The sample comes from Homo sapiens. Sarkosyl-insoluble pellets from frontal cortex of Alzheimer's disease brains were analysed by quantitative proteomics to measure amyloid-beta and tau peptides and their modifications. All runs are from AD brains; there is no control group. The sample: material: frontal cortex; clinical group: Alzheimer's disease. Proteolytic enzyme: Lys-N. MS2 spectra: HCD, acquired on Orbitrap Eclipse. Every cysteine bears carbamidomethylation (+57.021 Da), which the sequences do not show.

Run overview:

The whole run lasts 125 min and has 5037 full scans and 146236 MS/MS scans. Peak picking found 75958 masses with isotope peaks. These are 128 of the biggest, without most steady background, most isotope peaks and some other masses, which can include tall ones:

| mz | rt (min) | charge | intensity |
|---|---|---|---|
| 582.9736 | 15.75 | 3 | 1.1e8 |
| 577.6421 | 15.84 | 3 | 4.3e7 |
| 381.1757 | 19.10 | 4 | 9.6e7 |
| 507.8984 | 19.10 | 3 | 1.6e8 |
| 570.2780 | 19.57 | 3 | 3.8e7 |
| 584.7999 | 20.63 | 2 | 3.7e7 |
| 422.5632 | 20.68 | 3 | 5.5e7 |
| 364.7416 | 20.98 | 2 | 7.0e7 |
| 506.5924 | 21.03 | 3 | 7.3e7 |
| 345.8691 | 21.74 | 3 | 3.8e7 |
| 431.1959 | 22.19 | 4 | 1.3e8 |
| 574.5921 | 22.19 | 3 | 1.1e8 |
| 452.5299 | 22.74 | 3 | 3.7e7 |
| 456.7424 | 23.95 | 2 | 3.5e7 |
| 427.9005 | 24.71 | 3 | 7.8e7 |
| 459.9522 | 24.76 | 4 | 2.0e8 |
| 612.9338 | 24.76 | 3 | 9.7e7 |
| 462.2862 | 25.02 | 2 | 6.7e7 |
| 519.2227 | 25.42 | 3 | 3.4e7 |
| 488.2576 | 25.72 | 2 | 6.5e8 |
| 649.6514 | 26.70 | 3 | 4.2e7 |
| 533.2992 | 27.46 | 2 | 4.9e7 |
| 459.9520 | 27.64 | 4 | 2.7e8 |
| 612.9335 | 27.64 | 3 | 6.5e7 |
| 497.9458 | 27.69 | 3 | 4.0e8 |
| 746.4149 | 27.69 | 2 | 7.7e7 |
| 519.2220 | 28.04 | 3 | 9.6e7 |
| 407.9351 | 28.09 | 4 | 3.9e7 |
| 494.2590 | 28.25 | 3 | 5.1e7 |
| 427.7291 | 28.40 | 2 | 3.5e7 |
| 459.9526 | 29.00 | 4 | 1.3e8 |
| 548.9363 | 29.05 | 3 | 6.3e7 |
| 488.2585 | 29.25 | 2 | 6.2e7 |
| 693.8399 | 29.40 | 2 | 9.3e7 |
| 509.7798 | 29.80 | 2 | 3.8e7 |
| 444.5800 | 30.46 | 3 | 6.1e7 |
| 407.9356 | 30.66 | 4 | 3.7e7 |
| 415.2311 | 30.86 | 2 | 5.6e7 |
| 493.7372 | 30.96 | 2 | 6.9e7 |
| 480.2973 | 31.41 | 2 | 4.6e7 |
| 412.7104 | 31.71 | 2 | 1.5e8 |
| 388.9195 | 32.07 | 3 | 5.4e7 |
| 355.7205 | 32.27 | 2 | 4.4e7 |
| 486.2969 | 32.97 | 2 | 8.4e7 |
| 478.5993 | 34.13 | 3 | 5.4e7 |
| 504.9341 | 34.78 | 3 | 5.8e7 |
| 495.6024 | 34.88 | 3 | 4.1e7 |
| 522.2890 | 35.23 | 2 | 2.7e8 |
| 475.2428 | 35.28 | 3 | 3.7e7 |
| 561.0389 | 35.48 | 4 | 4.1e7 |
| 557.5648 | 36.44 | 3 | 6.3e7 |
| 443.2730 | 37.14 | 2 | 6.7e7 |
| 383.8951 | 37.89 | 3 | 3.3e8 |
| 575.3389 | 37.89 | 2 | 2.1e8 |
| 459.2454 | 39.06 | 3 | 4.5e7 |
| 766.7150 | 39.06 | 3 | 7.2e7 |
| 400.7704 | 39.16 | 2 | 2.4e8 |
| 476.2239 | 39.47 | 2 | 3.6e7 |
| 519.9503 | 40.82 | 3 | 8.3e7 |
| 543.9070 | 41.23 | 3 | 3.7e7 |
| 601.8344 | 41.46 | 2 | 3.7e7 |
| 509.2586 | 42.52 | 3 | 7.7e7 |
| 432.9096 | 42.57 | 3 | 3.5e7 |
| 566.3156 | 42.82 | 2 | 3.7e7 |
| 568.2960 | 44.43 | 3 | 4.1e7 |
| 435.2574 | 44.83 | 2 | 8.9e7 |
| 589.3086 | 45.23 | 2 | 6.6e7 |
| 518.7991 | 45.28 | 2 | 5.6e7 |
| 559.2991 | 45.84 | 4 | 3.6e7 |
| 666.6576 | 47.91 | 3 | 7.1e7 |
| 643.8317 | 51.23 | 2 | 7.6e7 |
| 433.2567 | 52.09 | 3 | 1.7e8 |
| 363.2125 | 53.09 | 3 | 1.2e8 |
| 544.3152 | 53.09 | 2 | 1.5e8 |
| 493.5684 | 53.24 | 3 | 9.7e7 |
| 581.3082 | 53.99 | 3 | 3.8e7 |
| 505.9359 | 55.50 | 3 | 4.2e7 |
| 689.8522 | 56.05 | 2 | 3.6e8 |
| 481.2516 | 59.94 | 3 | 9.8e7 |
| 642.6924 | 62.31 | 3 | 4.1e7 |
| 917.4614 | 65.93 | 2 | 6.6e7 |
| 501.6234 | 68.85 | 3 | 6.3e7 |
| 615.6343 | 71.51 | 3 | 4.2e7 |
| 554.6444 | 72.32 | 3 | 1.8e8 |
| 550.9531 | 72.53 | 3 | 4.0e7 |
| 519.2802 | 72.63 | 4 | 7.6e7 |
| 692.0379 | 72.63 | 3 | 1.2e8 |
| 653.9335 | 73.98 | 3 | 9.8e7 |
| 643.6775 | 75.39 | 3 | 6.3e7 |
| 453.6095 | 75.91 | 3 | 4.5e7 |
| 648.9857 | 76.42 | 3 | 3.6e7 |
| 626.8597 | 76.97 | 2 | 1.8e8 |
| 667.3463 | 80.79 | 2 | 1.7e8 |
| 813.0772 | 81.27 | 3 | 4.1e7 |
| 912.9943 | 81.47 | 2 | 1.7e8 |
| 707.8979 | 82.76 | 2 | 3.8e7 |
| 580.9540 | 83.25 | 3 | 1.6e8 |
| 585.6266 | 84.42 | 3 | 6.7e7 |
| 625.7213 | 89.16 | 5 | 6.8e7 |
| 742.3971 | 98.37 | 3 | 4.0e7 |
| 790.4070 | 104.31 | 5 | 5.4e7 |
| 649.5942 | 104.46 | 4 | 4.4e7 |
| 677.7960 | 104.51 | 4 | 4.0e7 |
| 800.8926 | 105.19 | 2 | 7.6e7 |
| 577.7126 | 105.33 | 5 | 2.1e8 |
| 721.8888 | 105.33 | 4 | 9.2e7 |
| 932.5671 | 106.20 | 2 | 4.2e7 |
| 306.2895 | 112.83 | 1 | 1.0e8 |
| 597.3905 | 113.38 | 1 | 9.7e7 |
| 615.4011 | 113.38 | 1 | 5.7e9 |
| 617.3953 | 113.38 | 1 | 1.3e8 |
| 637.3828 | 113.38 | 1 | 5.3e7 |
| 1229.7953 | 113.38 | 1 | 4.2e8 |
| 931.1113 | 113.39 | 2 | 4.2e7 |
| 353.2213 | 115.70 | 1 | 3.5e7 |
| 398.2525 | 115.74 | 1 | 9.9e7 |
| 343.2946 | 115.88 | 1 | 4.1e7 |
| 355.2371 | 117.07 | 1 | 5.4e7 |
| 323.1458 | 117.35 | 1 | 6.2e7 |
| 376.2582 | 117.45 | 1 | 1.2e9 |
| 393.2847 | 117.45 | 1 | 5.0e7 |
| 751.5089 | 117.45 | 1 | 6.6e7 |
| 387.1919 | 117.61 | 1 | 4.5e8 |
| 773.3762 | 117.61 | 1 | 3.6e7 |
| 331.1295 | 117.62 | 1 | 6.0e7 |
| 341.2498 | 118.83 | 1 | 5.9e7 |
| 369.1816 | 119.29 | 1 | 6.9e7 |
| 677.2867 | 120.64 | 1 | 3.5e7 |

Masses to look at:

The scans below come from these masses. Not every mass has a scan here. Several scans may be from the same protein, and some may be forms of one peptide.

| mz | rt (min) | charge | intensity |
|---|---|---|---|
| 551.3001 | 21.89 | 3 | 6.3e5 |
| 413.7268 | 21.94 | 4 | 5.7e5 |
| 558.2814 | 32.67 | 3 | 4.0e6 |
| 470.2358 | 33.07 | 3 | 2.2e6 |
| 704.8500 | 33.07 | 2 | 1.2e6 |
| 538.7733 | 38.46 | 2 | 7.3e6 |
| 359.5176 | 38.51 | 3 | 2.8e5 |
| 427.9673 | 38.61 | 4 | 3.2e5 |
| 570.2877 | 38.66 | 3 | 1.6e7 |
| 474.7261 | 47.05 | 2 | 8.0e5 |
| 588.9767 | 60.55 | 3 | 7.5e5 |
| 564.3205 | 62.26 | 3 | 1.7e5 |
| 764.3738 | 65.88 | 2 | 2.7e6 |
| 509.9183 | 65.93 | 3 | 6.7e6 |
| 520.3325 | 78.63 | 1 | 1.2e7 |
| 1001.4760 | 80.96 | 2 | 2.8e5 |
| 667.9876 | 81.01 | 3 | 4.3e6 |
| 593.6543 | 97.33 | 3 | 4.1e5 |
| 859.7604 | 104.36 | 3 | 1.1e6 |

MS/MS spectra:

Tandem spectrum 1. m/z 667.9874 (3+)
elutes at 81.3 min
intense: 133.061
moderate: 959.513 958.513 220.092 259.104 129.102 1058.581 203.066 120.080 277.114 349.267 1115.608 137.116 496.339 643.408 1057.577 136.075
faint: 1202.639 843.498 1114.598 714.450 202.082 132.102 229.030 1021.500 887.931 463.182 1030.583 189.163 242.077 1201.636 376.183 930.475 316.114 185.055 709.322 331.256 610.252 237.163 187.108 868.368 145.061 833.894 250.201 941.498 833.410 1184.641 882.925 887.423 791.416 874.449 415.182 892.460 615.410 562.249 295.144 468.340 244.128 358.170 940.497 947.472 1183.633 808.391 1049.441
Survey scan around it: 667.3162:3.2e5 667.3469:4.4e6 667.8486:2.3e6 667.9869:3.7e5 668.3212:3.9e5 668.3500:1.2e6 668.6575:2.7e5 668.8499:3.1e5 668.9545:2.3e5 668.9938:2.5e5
Marked peaks: Imm-F 120.080, Imm-Y 136.075, b8+ 1021.500, y7+ 868.368, b6+ 791.416, b7-H2O+ 874.449, b7+ 892.460
First choice: KCLELFTELAEDKENY
Confidence: 90%
Source protein: Heat shock protein HSP 90-alpha (HSP90AA1, P07900)

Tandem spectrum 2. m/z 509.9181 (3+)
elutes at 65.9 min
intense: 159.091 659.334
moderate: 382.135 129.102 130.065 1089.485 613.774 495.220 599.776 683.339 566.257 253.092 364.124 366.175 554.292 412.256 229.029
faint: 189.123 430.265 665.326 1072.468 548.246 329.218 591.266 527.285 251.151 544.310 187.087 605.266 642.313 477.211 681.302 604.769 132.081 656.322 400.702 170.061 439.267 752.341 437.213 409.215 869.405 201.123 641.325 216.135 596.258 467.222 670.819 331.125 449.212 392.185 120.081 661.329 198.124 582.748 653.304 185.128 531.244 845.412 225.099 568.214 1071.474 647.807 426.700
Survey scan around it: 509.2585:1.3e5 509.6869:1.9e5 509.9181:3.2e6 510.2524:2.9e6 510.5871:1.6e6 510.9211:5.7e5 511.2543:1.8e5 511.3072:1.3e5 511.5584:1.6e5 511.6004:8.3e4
Marked peaks: Imm-W 159.091, b6+ 659.334, EDH internal 382.135, b9+ 1089.485, b10++ 613.774, EDHL internal 495.220, y6+ 683.339, DH internal 253.092, EDH-H2O internal 364.124, DHL internal 366.175, y5+ 554.292, b4-H2O+ 412.256, y2+ 189.123, b4+ 430.265, y6-H2O+ 665.326, b9-NH3+ 1072.468, b3+ 329.218, y10-H2O++ 591.266, b5-NH3+ 527.285, HL internal 251.151, b5+ 544.310, b10-NH3++ 605.266, b6-NH3+ 642.313, b10-H2O++ 604.769, y4+ 439.267, DHLA internal 437.213, y7+ 869.405, SL internal 201.123, b6-H2O+ 641.325, b2+ 216.135, y12+++ 467.222, TND internal 331.125, b2-H2O+ 198.124, LA internal 185.128, b7+ 845.412, DH-CO internal 225.099, WEDH internal 568.214, b9-H2O+ 1071.474, y11-H2O++ 647.807
First choice: KSLTNDWEDHLAV
Confidence: 99%
Source protein: Heat shock protein HSP 90-alpha (HSP90AA1, P07900) (or a close relative)

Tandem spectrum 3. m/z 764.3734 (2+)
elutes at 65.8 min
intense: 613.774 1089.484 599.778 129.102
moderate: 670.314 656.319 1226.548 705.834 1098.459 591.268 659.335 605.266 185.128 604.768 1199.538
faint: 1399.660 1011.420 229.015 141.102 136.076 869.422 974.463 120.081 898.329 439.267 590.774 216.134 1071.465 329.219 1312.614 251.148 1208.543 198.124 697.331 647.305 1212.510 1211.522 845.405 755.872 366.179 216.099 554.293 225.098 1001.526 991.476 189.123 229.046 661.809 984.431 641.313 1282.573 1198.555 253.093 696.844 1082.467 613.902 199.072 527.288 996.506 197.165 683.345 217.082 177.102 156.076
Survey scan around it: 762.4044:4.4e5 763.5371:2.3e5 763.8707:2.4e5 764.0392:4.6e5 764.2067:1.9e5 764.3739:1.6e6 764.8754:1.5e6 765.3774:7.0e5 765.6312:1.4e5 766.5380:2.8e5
Same neutral mass as scan 2, at another charge and at about the same time. Shared peaks include that scan's b7+, b9+, b10++, y2+, y4+, y5+, y6+ and y7+.
Marked peaks: b10++ 613.774, b9+ 1089.484, b11++ 670.314, b10+ 1226.548, b12++ 705.834, y10-H2O++ 591.268, b6+ 659.335, b10-NH3++ 605.266, LA internal 185.128, b10-H2O++ 604.768, y10+ 1199.538, y12+ 1399.660, y7+ 869.422, b8+ 974.463, y4+ 439.267, b2+ 216.134, b9-H2O+ 1071.465, b3+ 329.219, y11+ 1312.614, HL internal 251.148, b10-H2O+ 1208.543, b2-H2O+ 198.124, b12-NH3++ 697.331, b7+ 845.405, precursor-NH3++ 755.872, DHL internal 366.179, TN internal 216.099, y5+ 554.293, DH-CO internal 225.098, y2+ 189.123, b11-NH3++ 661.809, y8+ 984.431, b6-H2O+ 641.313, a10+ 1198.555, DH internal 253.093, b12-H2O++ 696.844, b5-NH3+ 527.288, y6+ 683.345
First choice: KSLTNDWEDHLAV
Confidence: 99%
Source protein: Heat shock protein HSP 90-alpha (HSP90AA1, P07900) (or a close relative)

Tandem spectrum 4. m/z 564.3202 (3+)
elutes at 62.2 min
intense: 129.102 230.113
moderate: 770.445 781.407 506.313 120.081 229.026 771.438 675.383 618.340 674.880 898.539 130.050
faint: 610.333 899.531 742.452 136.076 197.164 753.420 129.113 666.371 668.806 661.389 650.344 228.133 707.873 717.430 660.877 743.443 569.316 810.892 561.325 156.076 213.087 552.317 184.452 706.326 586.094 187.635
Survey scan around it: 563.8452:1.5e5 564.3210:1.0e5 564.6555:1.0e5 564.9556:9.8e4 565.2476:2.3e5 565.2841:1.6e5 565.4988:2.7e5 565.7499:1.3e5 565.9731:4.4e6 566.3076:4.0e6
Marked peaks: y2+ 230.113, b14-NH3++ 771.438, b12++ isotope 675.383, b11++ 618.340, b12++ 674.880, y6-NH3+ 666.371, b10++ 561.325, y2-NH3+ 213.087, b10-H2O++ 552.317
First choice: KLDSGKELHINLIPN
Confidence: 90%
Source protein: Heat shock protein HSP 90-alpha (HSP90AA1, P07900) (or a close relative)

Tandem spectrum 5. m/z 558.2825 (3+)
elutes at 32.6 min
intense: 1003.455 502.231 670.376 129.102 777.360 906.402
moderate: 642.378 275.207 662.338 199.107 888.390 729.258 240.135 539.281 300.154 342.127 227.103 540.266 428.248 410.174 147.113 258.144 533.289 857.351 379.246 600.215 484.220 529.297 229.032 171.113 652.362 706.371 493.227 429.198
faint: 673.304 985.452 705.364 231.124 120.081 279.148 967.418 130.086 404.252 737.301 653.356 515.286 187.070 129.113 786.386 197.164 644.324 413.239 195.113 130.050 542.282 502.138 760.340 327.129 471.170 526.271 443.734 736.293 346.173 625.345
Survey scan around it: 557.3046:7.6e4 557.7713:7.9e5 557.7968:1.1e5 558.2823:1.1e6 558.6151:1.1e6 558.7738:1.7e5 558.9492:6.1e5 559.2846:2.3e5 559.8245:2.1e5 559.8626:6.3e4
Marked peaks: y8+ 1003.455, y8++ 502.231, b6+ 670.376, y1-H2O+ 129.102, y6+ 777.360, y7+ 906.402, a6+ 642.378, y2+ 275.207, y5+ 662.338, PE-CO internal 199.107, y7-H2O+ 888.390, PEDEEE internal 729.258, b2-H2O+ 240.135, b5-H2O+ 539.281, EGL internal 300.154, PED internal 342.127, PE internal 227.103, b5-NH3+ 540.266, b4+ 428.248, y1+ 147.113, b2+ 258.144, y4+ 533.289, PEDEE internal 600.215, GL internal 171.113, b6-H2O+ 652.362, y8-H2O++ 493.227, EGLE internal 429.198, y8-H2O+ 985.452, b5++ 279.148, y1-NH3+ 130.086, y3+ 404.252, y4-H2O+ 515.286, EG internal 187.070, y5-H2O+ 644.324, GLEL internal 413.239, y6-NH3+ 760.340, PEDE internal 471.170
First choice: KEGLELPEDEEEKK
Confidence: 99%
Source protein: Heat shock protein HSP 90-alpha (HSP90AA1, P07900) (or a close relative)

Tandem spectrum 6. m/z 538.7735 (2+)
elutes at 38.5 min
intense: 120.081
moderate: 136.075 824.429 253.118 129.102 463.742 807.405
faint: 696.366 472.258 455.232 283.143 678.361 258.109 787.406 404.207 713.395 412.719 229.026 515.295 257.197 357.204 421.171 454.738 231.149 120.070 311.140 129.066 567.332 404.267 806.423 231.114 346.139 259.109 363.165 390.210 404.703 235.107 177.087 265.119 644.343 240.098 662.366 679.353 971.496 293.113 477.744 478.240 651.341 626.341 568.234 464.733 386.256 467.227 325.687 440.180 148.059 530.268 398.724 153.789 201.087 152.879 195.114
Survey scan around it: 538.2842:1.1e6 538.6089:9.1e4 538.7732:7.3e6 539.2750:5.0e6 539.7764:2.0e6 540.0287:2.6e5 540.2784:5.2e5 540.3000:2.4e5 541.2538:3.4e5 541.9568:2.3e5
Marked peaks: Imm-F 120.081, Imm-Y 136.075, b6+ 824.429, y2+ 253.118, b6-NH3+ 807.405, b5+ 696.366, FY-CO internal 283.143, b5-H2O+ 678.361, EQ internal 258.109, b6-NH3++ 404.207, b6++ 412.719, b2+ 257.197, YEQ internal 421.171, FY internal 311.140, b4+ 567.332, b3+ 404.267, b6-H2O+ 806.423, y3-H2O+ 363.165, y2-H2O+ 235.107, YE-CO internal 265.119, EQ-H2O internal 240.098, b5-NH3+ 679.353, b7+ 971.496, YE internal 293.113, b7-NH3++ 477.744, b3-H2O+ 386.256, FYE internal 440.180, precursor-NH3++ 530.268
First choice: KKFYEQFS
Confidence: 99%
Source protein: Heat shock protein HSP 90-alpha (HSP90AA1, P07900)

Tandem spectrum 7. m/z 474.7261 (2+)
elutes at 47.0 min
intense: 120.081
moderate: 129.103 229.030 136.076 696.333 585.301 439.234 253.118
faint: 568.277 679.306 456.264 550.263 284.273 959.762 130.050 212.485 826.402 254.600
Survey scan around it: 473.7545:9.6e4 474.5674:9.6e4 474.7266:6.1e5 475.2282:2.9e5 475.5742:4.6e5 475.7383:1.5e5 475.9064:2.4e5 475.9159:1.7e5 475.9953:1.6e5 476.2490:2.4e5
Against scan 6, the neutral mass is about 128.09 Da lighter. Shared peaks include scan 6's y2+. Shifted by that mass: that scan's b4+ to 439.234 (b3+ here), b5+ to 568.277 (b4+ here), b6+ to 696.333 (b5+ here).
Marked peaks: Imm-F 120.081, Imm-Y 136.076, b5+ 696.333, b3+ 439.234, y2+ 253.118, b4+ 568.277, b5-NH3+ 679.306, b4-H2O+ 550.263
First choice: KFYEQFS
Confidence: 75%
Source protein: Heat shock protein HSP 90-alpha (HSP90AA1, P07900), if the peptide is right

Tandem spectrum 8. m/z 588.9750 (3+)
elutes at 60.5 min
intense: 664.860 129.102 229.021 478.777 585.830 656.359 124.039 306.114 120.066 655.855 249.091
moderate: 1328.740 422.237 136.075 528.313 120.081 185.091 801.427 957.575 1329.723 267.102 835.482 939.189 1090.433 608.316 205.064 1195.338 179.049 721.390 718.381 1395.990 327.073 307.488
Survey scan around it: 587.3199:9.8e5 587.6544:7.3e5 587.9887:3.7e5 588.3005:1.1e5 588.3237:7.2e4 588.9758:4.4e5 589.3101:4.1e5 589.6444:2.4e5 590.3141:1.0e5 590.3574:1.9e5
Marked peaks: b12++ 664.860, b8++ 478.777, b10++ 585.830, b12-NH3++ 656.359, y3-H2O+ 306.114, y1+ 120.066, b12-H2O++ 655.855, y2-H2O+ 249.091, b12+ 1328.740, b7++ 422.237, b9++ 528.313, y2+ 267.102, GM(ox) internal 205.064, b13++ 721.390
First choice: KQDRTLTIVDTGIGM(ox)T
Confidence: 99%
Source protein: Heat shock protein HSP 90-alpha (HSP90AA1, P07900) (or a close relative)

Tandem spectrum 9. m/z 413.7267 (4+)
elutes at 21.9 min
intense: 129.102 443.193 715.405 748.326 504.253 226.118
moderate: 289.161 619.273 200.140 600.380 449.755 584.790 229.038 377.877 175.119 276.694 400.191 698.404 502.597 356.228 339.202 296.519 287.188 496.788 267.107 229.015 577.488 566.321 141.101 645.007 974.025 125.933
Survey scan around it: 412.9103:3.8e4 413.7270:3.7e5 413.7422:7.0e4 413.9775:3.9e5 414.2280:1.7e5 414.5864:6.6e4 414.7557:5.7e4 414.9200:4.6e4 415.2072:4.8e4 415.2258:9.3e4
Marked peaks: y7++ 443.193, y6+ 748.326, y4+ 504.253, b2-NH3+ 226.118, y2+ 289.161, y5+ 619.273, y10++ 584.790, y1+ 175.119, y3-NH3+ 400.191, b3+ 356.228, b3-NH3+ 339.202, HE internal 267.107, b10-NH3++ 566.321
First choice: KNIKLGIHEDSQNR
Confidence: 99%
Source protein: Heat shock protein HSP 90-alpha (HSP90AA1, P07900)

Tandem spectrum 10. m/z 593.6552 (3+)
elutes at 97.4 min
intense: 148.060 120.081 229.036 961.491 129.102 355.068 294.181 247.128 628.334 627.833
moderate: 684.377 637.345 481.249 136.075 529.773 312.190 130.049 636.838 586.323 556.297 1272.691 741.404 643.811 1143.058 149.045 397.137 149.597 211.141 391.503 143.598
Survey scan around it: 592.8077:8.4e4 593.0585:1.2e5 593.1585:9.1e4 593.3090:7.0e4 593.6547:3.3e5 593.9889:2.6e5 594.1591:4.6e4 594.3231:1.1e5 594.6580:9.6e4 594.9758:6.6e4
Marked peaks: y1+ 148.060, Imm-F 120.081, b8+ 961.491, PIT-H2O internal 294.181, y2+ 247.128, b11-NH3++ 628.334, b11-H2O++ 627.833, b12-H2O++ 684.377, b11++ isotope 637.345, b4+ 481.249, Imm-Y 136.075, b9++ 529.773, PIT internal 312.190, y1-H2O+ 130.049, b11++ 636.838, b10++ 586.323, b6+ 741.404
First choice: KHSQFIGYPITLFVE
Confidence: 99%
Source protein: Heat shock protein HSP 90-alpha (HSP90AA1, P07900) (or a close relative)

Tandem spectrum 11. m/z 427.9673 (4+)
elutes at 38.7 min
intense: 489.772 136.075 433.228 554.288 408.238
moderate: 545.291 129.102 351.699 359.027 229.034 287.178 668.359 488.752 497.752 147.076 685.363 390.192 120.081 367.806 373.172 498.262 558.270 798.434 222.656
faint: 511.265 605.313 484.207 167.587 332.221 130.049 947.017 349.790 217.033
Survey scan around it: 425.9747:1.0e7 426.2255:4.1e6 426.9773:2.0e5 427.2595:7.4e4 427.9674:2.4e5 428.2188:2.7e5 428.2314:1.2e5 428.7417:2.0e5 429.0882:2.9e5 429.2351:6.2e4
Marked peaks: y7++ 489.772, Imm-Y 136.075, y8++ 554.288, y6++ 408.238, y8-H2O++ 545.291, y5++ 351.699, y4++ 287.178, y5-NH3+ 685.363, b3+ 373.172, y3++ 222.656, b4-NH3+ 484.207
First choice: KEDQTEYLEERRI
Confidence: 99%
Source protein: Heat shock protein HSP 90-alpha (HSP90AA1, P07900)

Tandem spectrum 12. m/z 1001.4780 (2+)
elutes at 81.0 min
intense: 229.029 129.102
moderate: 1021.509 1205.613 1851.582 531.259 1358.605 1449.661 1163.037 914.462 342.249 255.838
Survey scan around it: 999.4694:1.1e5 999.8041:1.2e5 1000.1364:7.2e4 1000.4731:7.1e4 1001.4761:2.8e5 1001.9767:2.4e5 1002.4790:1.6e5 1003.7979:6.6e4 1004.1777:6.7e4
Marked peaks: b8+ 1021.509, b10+ 1205.613, b4+ 531.259, y11+ 1358.605
First choice: KCLELFTELAEDKENY
Confidence: 90%
Source protein: Heat shock protein HSP 90-alpha (HSP90AA1, P07900)

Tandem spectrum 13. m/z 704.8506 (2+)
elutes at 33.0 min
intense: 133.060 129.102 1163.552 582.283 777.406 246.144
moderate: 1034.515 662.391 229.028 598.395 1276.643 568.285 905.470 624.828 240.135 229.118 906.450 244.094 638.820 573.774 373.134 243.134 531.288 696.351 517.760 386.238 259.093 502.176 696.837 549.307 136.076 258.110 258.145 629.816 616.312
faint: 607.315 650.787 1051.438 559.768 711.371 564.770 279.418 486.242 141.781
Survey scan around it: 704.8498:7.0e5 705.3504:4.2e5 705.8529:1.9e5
Marked peaks: y1+ 133.060, b9+ 1163.552, b9++ 582.283, b6+ 777.406, y2+ 246.144, b8+ 1034.515, b5+ 662.391, b10+ 1276.643, b7+ 905.470, b2-H2O+ 240.135, y2-NH3+ 229.118, DQ internal 244.094, b10++ 638.820, b9-NH3++ 573.774, DQE internal 373.134, EL internal 243.134, b4-H2O+ 531.288, b8++ 517.760, b3+ 386.238, EE internal 259.093, DQEE internal 502.176, b4+ 549.307, Imm-Y 136.076, QE internal 258.110, b2+ 258.145, b10-H2O++ 629.816
First choice: KEKYIDQEELN
Confidence: 99%
Source protein: Heat shock protein HSP 90-alpha (HSP90AA1, P07900) (or a close relative)

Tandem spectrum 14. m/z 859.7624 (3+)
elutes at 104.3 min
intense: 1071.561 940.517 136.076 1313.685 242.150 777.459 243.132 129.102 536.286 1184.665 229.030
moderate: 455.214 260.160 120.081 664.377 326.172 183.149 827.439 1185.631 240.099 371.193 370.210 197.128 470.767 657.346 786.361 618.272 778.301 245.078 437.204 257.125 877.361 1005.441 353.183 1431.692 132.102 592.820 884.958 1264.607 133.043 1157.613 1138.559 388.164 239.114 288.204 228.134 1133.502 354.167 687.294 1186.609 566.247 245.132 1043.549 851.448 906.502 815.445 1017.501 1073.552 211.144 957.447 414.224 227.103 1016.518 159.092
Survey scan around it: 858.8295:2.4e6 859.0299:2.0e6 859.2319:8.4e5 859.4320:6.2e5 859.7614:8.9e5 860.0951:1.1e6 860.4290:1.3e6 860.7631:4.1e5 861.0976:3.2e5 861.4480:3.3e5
Marked peaks: b9+ 1071.561, b8+ 940.517, Imm-Y 136.076, b11+ 1313.685, y2-H2O+ 242.150, b7+ 777.459, y2-NH3+ 243.132, b9++ 536.286, b10+ 1184.665, EPID internal 455.214, y2+ 260.160, b6+ 664.377, PID internal 326.172, PI-CO internal 183.149, y3-NH3+ 371.193, y3-H2O+ 370.210, b8++ 470.767, b11++ 657.346, PIDEY internal 618.272, PIDEYC internal 778.301, DE internal 245.078, QQ internal 257.125, y1+ 132.102, b10++ 592.820, y10+ 1264.607, Imm-C(cam) 133.043, CVQ internal 388.164, VQ internal 228.134, MI internal 245.132, PI internal 211.144, EP internal 227.103
First choice: KHGLEVIYMIEPIDEYCVQQL
Confidence: 90%
Source protein: Heat shock protein HSP 90-alpha (HSP90AA1, P07900)

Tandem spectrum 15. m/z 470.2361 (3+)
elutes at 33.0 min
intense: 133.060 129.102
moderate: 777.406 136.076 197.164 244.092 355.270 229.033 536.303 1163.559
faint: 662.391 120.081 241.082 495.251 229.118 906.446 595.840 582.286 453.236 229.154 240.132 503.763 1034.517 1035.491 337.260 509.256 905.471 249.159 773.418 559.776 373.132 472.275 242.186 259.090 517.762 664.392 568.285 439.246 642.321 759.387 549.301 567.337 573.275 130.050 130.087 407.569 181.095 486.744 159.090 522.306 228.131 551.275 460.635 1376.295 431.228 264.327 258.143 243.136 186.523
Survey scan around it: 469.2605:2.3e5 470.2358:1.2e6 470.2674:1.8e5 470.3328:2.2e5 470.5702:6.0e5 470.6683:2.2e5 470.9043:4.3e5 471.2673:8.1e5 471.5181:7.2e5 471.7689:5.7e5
The same neutral mass as scan 13, at another charge and at about the same time. The peaks in common include that scan's b5+, b6+, b7+, b8+, b8++, b9+, b9++ and y1+.
Marked peaks: y1+ 133.060, b6+ 777.406, Imm-Y 136.076, DQ internal 244.092, b9+ 1163.559, b5+ 662.391, EE-H2O internal 241.082, y2-NH3+ 229.118, b9++ 582.286, b7++ 453.236, b2-H2O+ 240.132, b8+ 1034.517, b8-NH3++ 509.256, b7+ 905.471, DQE internal 373.132, EE internal 259.090, b8++ 517.762, b4+ 549.301, b9-H2O++ 573.275, b2+ 258.143
First choice: KEKYIDQEELN
Confidence: 99%
Source protein: Heat shock protein HSP 90-alpha (HSP90AA1, P07900) (or a close relative)

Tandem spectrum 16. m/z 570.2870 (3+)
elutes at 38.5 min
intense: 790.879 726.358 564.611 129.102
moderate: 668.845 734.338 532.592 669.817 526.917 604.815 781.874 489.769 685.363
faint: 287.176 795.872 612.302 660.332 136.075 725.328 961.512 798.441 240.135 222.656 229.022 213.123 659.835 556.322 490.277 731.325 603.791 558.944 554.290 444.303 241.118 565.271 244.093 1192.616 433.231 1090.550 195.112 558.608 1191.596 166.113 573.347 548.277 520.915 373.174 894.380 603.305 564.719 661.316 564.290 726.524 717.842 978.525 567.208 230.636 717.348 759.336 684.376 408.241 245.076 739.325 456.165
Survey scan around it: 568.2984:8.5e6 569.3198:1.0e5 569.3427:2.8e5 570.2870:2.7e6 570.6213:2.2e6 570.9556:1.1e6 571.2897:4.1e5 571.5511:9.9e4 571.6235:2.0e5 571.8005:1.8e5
The same neutral mass as scan 11, in a different charge state and at about the same time. The peaks in common include scan 11's b3+, y3++, y4++, y6++, y7++ and y8++.
Marked peaks: y12++ 790.879, y11++ 726.358, precursor-NH3+++ 564.611, y10++ 668.845, y9++ 604.815, y12-H2O++ 781.874, y7++ 489.769, y5-NH3+ 685.363, y4++ 287.176, y10-NH3++ 660.332, Imm-Y 136.075, y7-NH3+ 961.512, y6-NH3+ 798.441, b2-H2O+ 240.135, y3++ 222.656, y10-H2O++ 659.835, y4-NH3+ 556.322, b6+ 731.325, y8++ 554.290, y3+ 444.303, b2-NH3+ 241.118, DQ internal 244.093, y8-NH3+ 1090.550, y9-NH3+ 1191.596, y4+ 573.347, b3+ 373.174, b7+ 894.380, precursor-H2O+++ 564.290, y11-NH3++ 717.842, y7+ 978.525, y11-H2O++ 717.348, y5-H2O+ 684.376, y6++ 408.241, ED internal 245.076
First choice: KEDQTEYLEERRI
Confidence: 99%
Source protein: Heat shock protein HSP 90-alpha (HSP90AA1, P07900)

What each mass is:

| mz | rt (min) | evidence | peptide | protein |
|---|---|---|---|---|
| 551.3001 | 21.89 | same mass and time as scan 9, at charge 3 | KNIKLGIHEDSQNR | HSP90AA1 |
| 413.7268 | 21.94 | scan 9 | KNIKLGIHEDSQNR | HSP90AA1 |
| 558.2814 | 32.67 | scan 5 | KEGLELPEDEEEKK | HSP90AA1 (or a close relative) |
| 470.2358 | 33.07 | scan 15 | KEKYIDQEELN | HSP90AA1 (or a close relative) |
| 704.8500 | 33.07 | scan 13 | KEKYIDQEELN | HSP90AA1 (or a close relative) |
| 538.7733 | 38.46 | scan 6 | KKFYEQFS | HSP90AA1 |
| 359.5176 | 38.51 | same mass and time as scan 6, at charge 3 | KKFYEQFS | HSP90AA1 |
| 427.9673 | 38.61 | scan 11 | KEDQTEYLEERRI | HSP90AA1 |
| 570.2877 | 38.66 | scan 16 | KEDQTEYLEERRI | HSP90AA1 |
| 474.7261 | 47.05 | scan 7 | KFYEQFS (uncertain) | HSP90AA1, if the peptide is right |
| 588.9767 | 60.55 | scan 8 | KQDRTLTIVDTGIGM(ox)T | HSP90AA1 (or a close relative) |
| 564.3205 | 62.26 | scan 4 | KLDSGKELHINLIPN | HSP90AA1 (or a close relative) |
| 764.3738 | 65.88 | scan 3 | KSLTNDWEDHLAV | HSP90AA1 (or a close relative) |
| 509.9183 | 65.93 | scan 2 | KSLTNDWEDHLAV | HSP90AA1 (or a close relative) |
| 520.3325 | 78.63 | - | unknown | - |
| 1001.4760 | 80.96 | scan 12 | KCLELFTELAEDKENY | HSP90AA1 |
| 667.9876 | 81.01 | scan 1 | KCLELFTELAEDKENY | HSP90AA1 |
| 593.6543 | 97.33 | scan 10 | KHSQFIGYPITLFVE | HSP90AA1 (or a close relative) |
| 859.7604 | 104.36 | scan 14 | KHGLEVIYMIEPIDEYCVQQL | HSP90AA1 |

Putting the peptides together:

- Scans 1, 2, 3, 4, 5, 6, 8, 9, 10, 11, 12, 13, 14, 15 and 16: 11 peptides of Heat shock protein HSP 90-alpha (HSP90AA1, P07900). These scans cover residues 69-99, 191-203, 209-223, 281-291, 314-326, 419-456, 513-533 and 546-559 of its 732 residues. 6 of the peptides could also come from a close relative. Scan 7 may belong here too.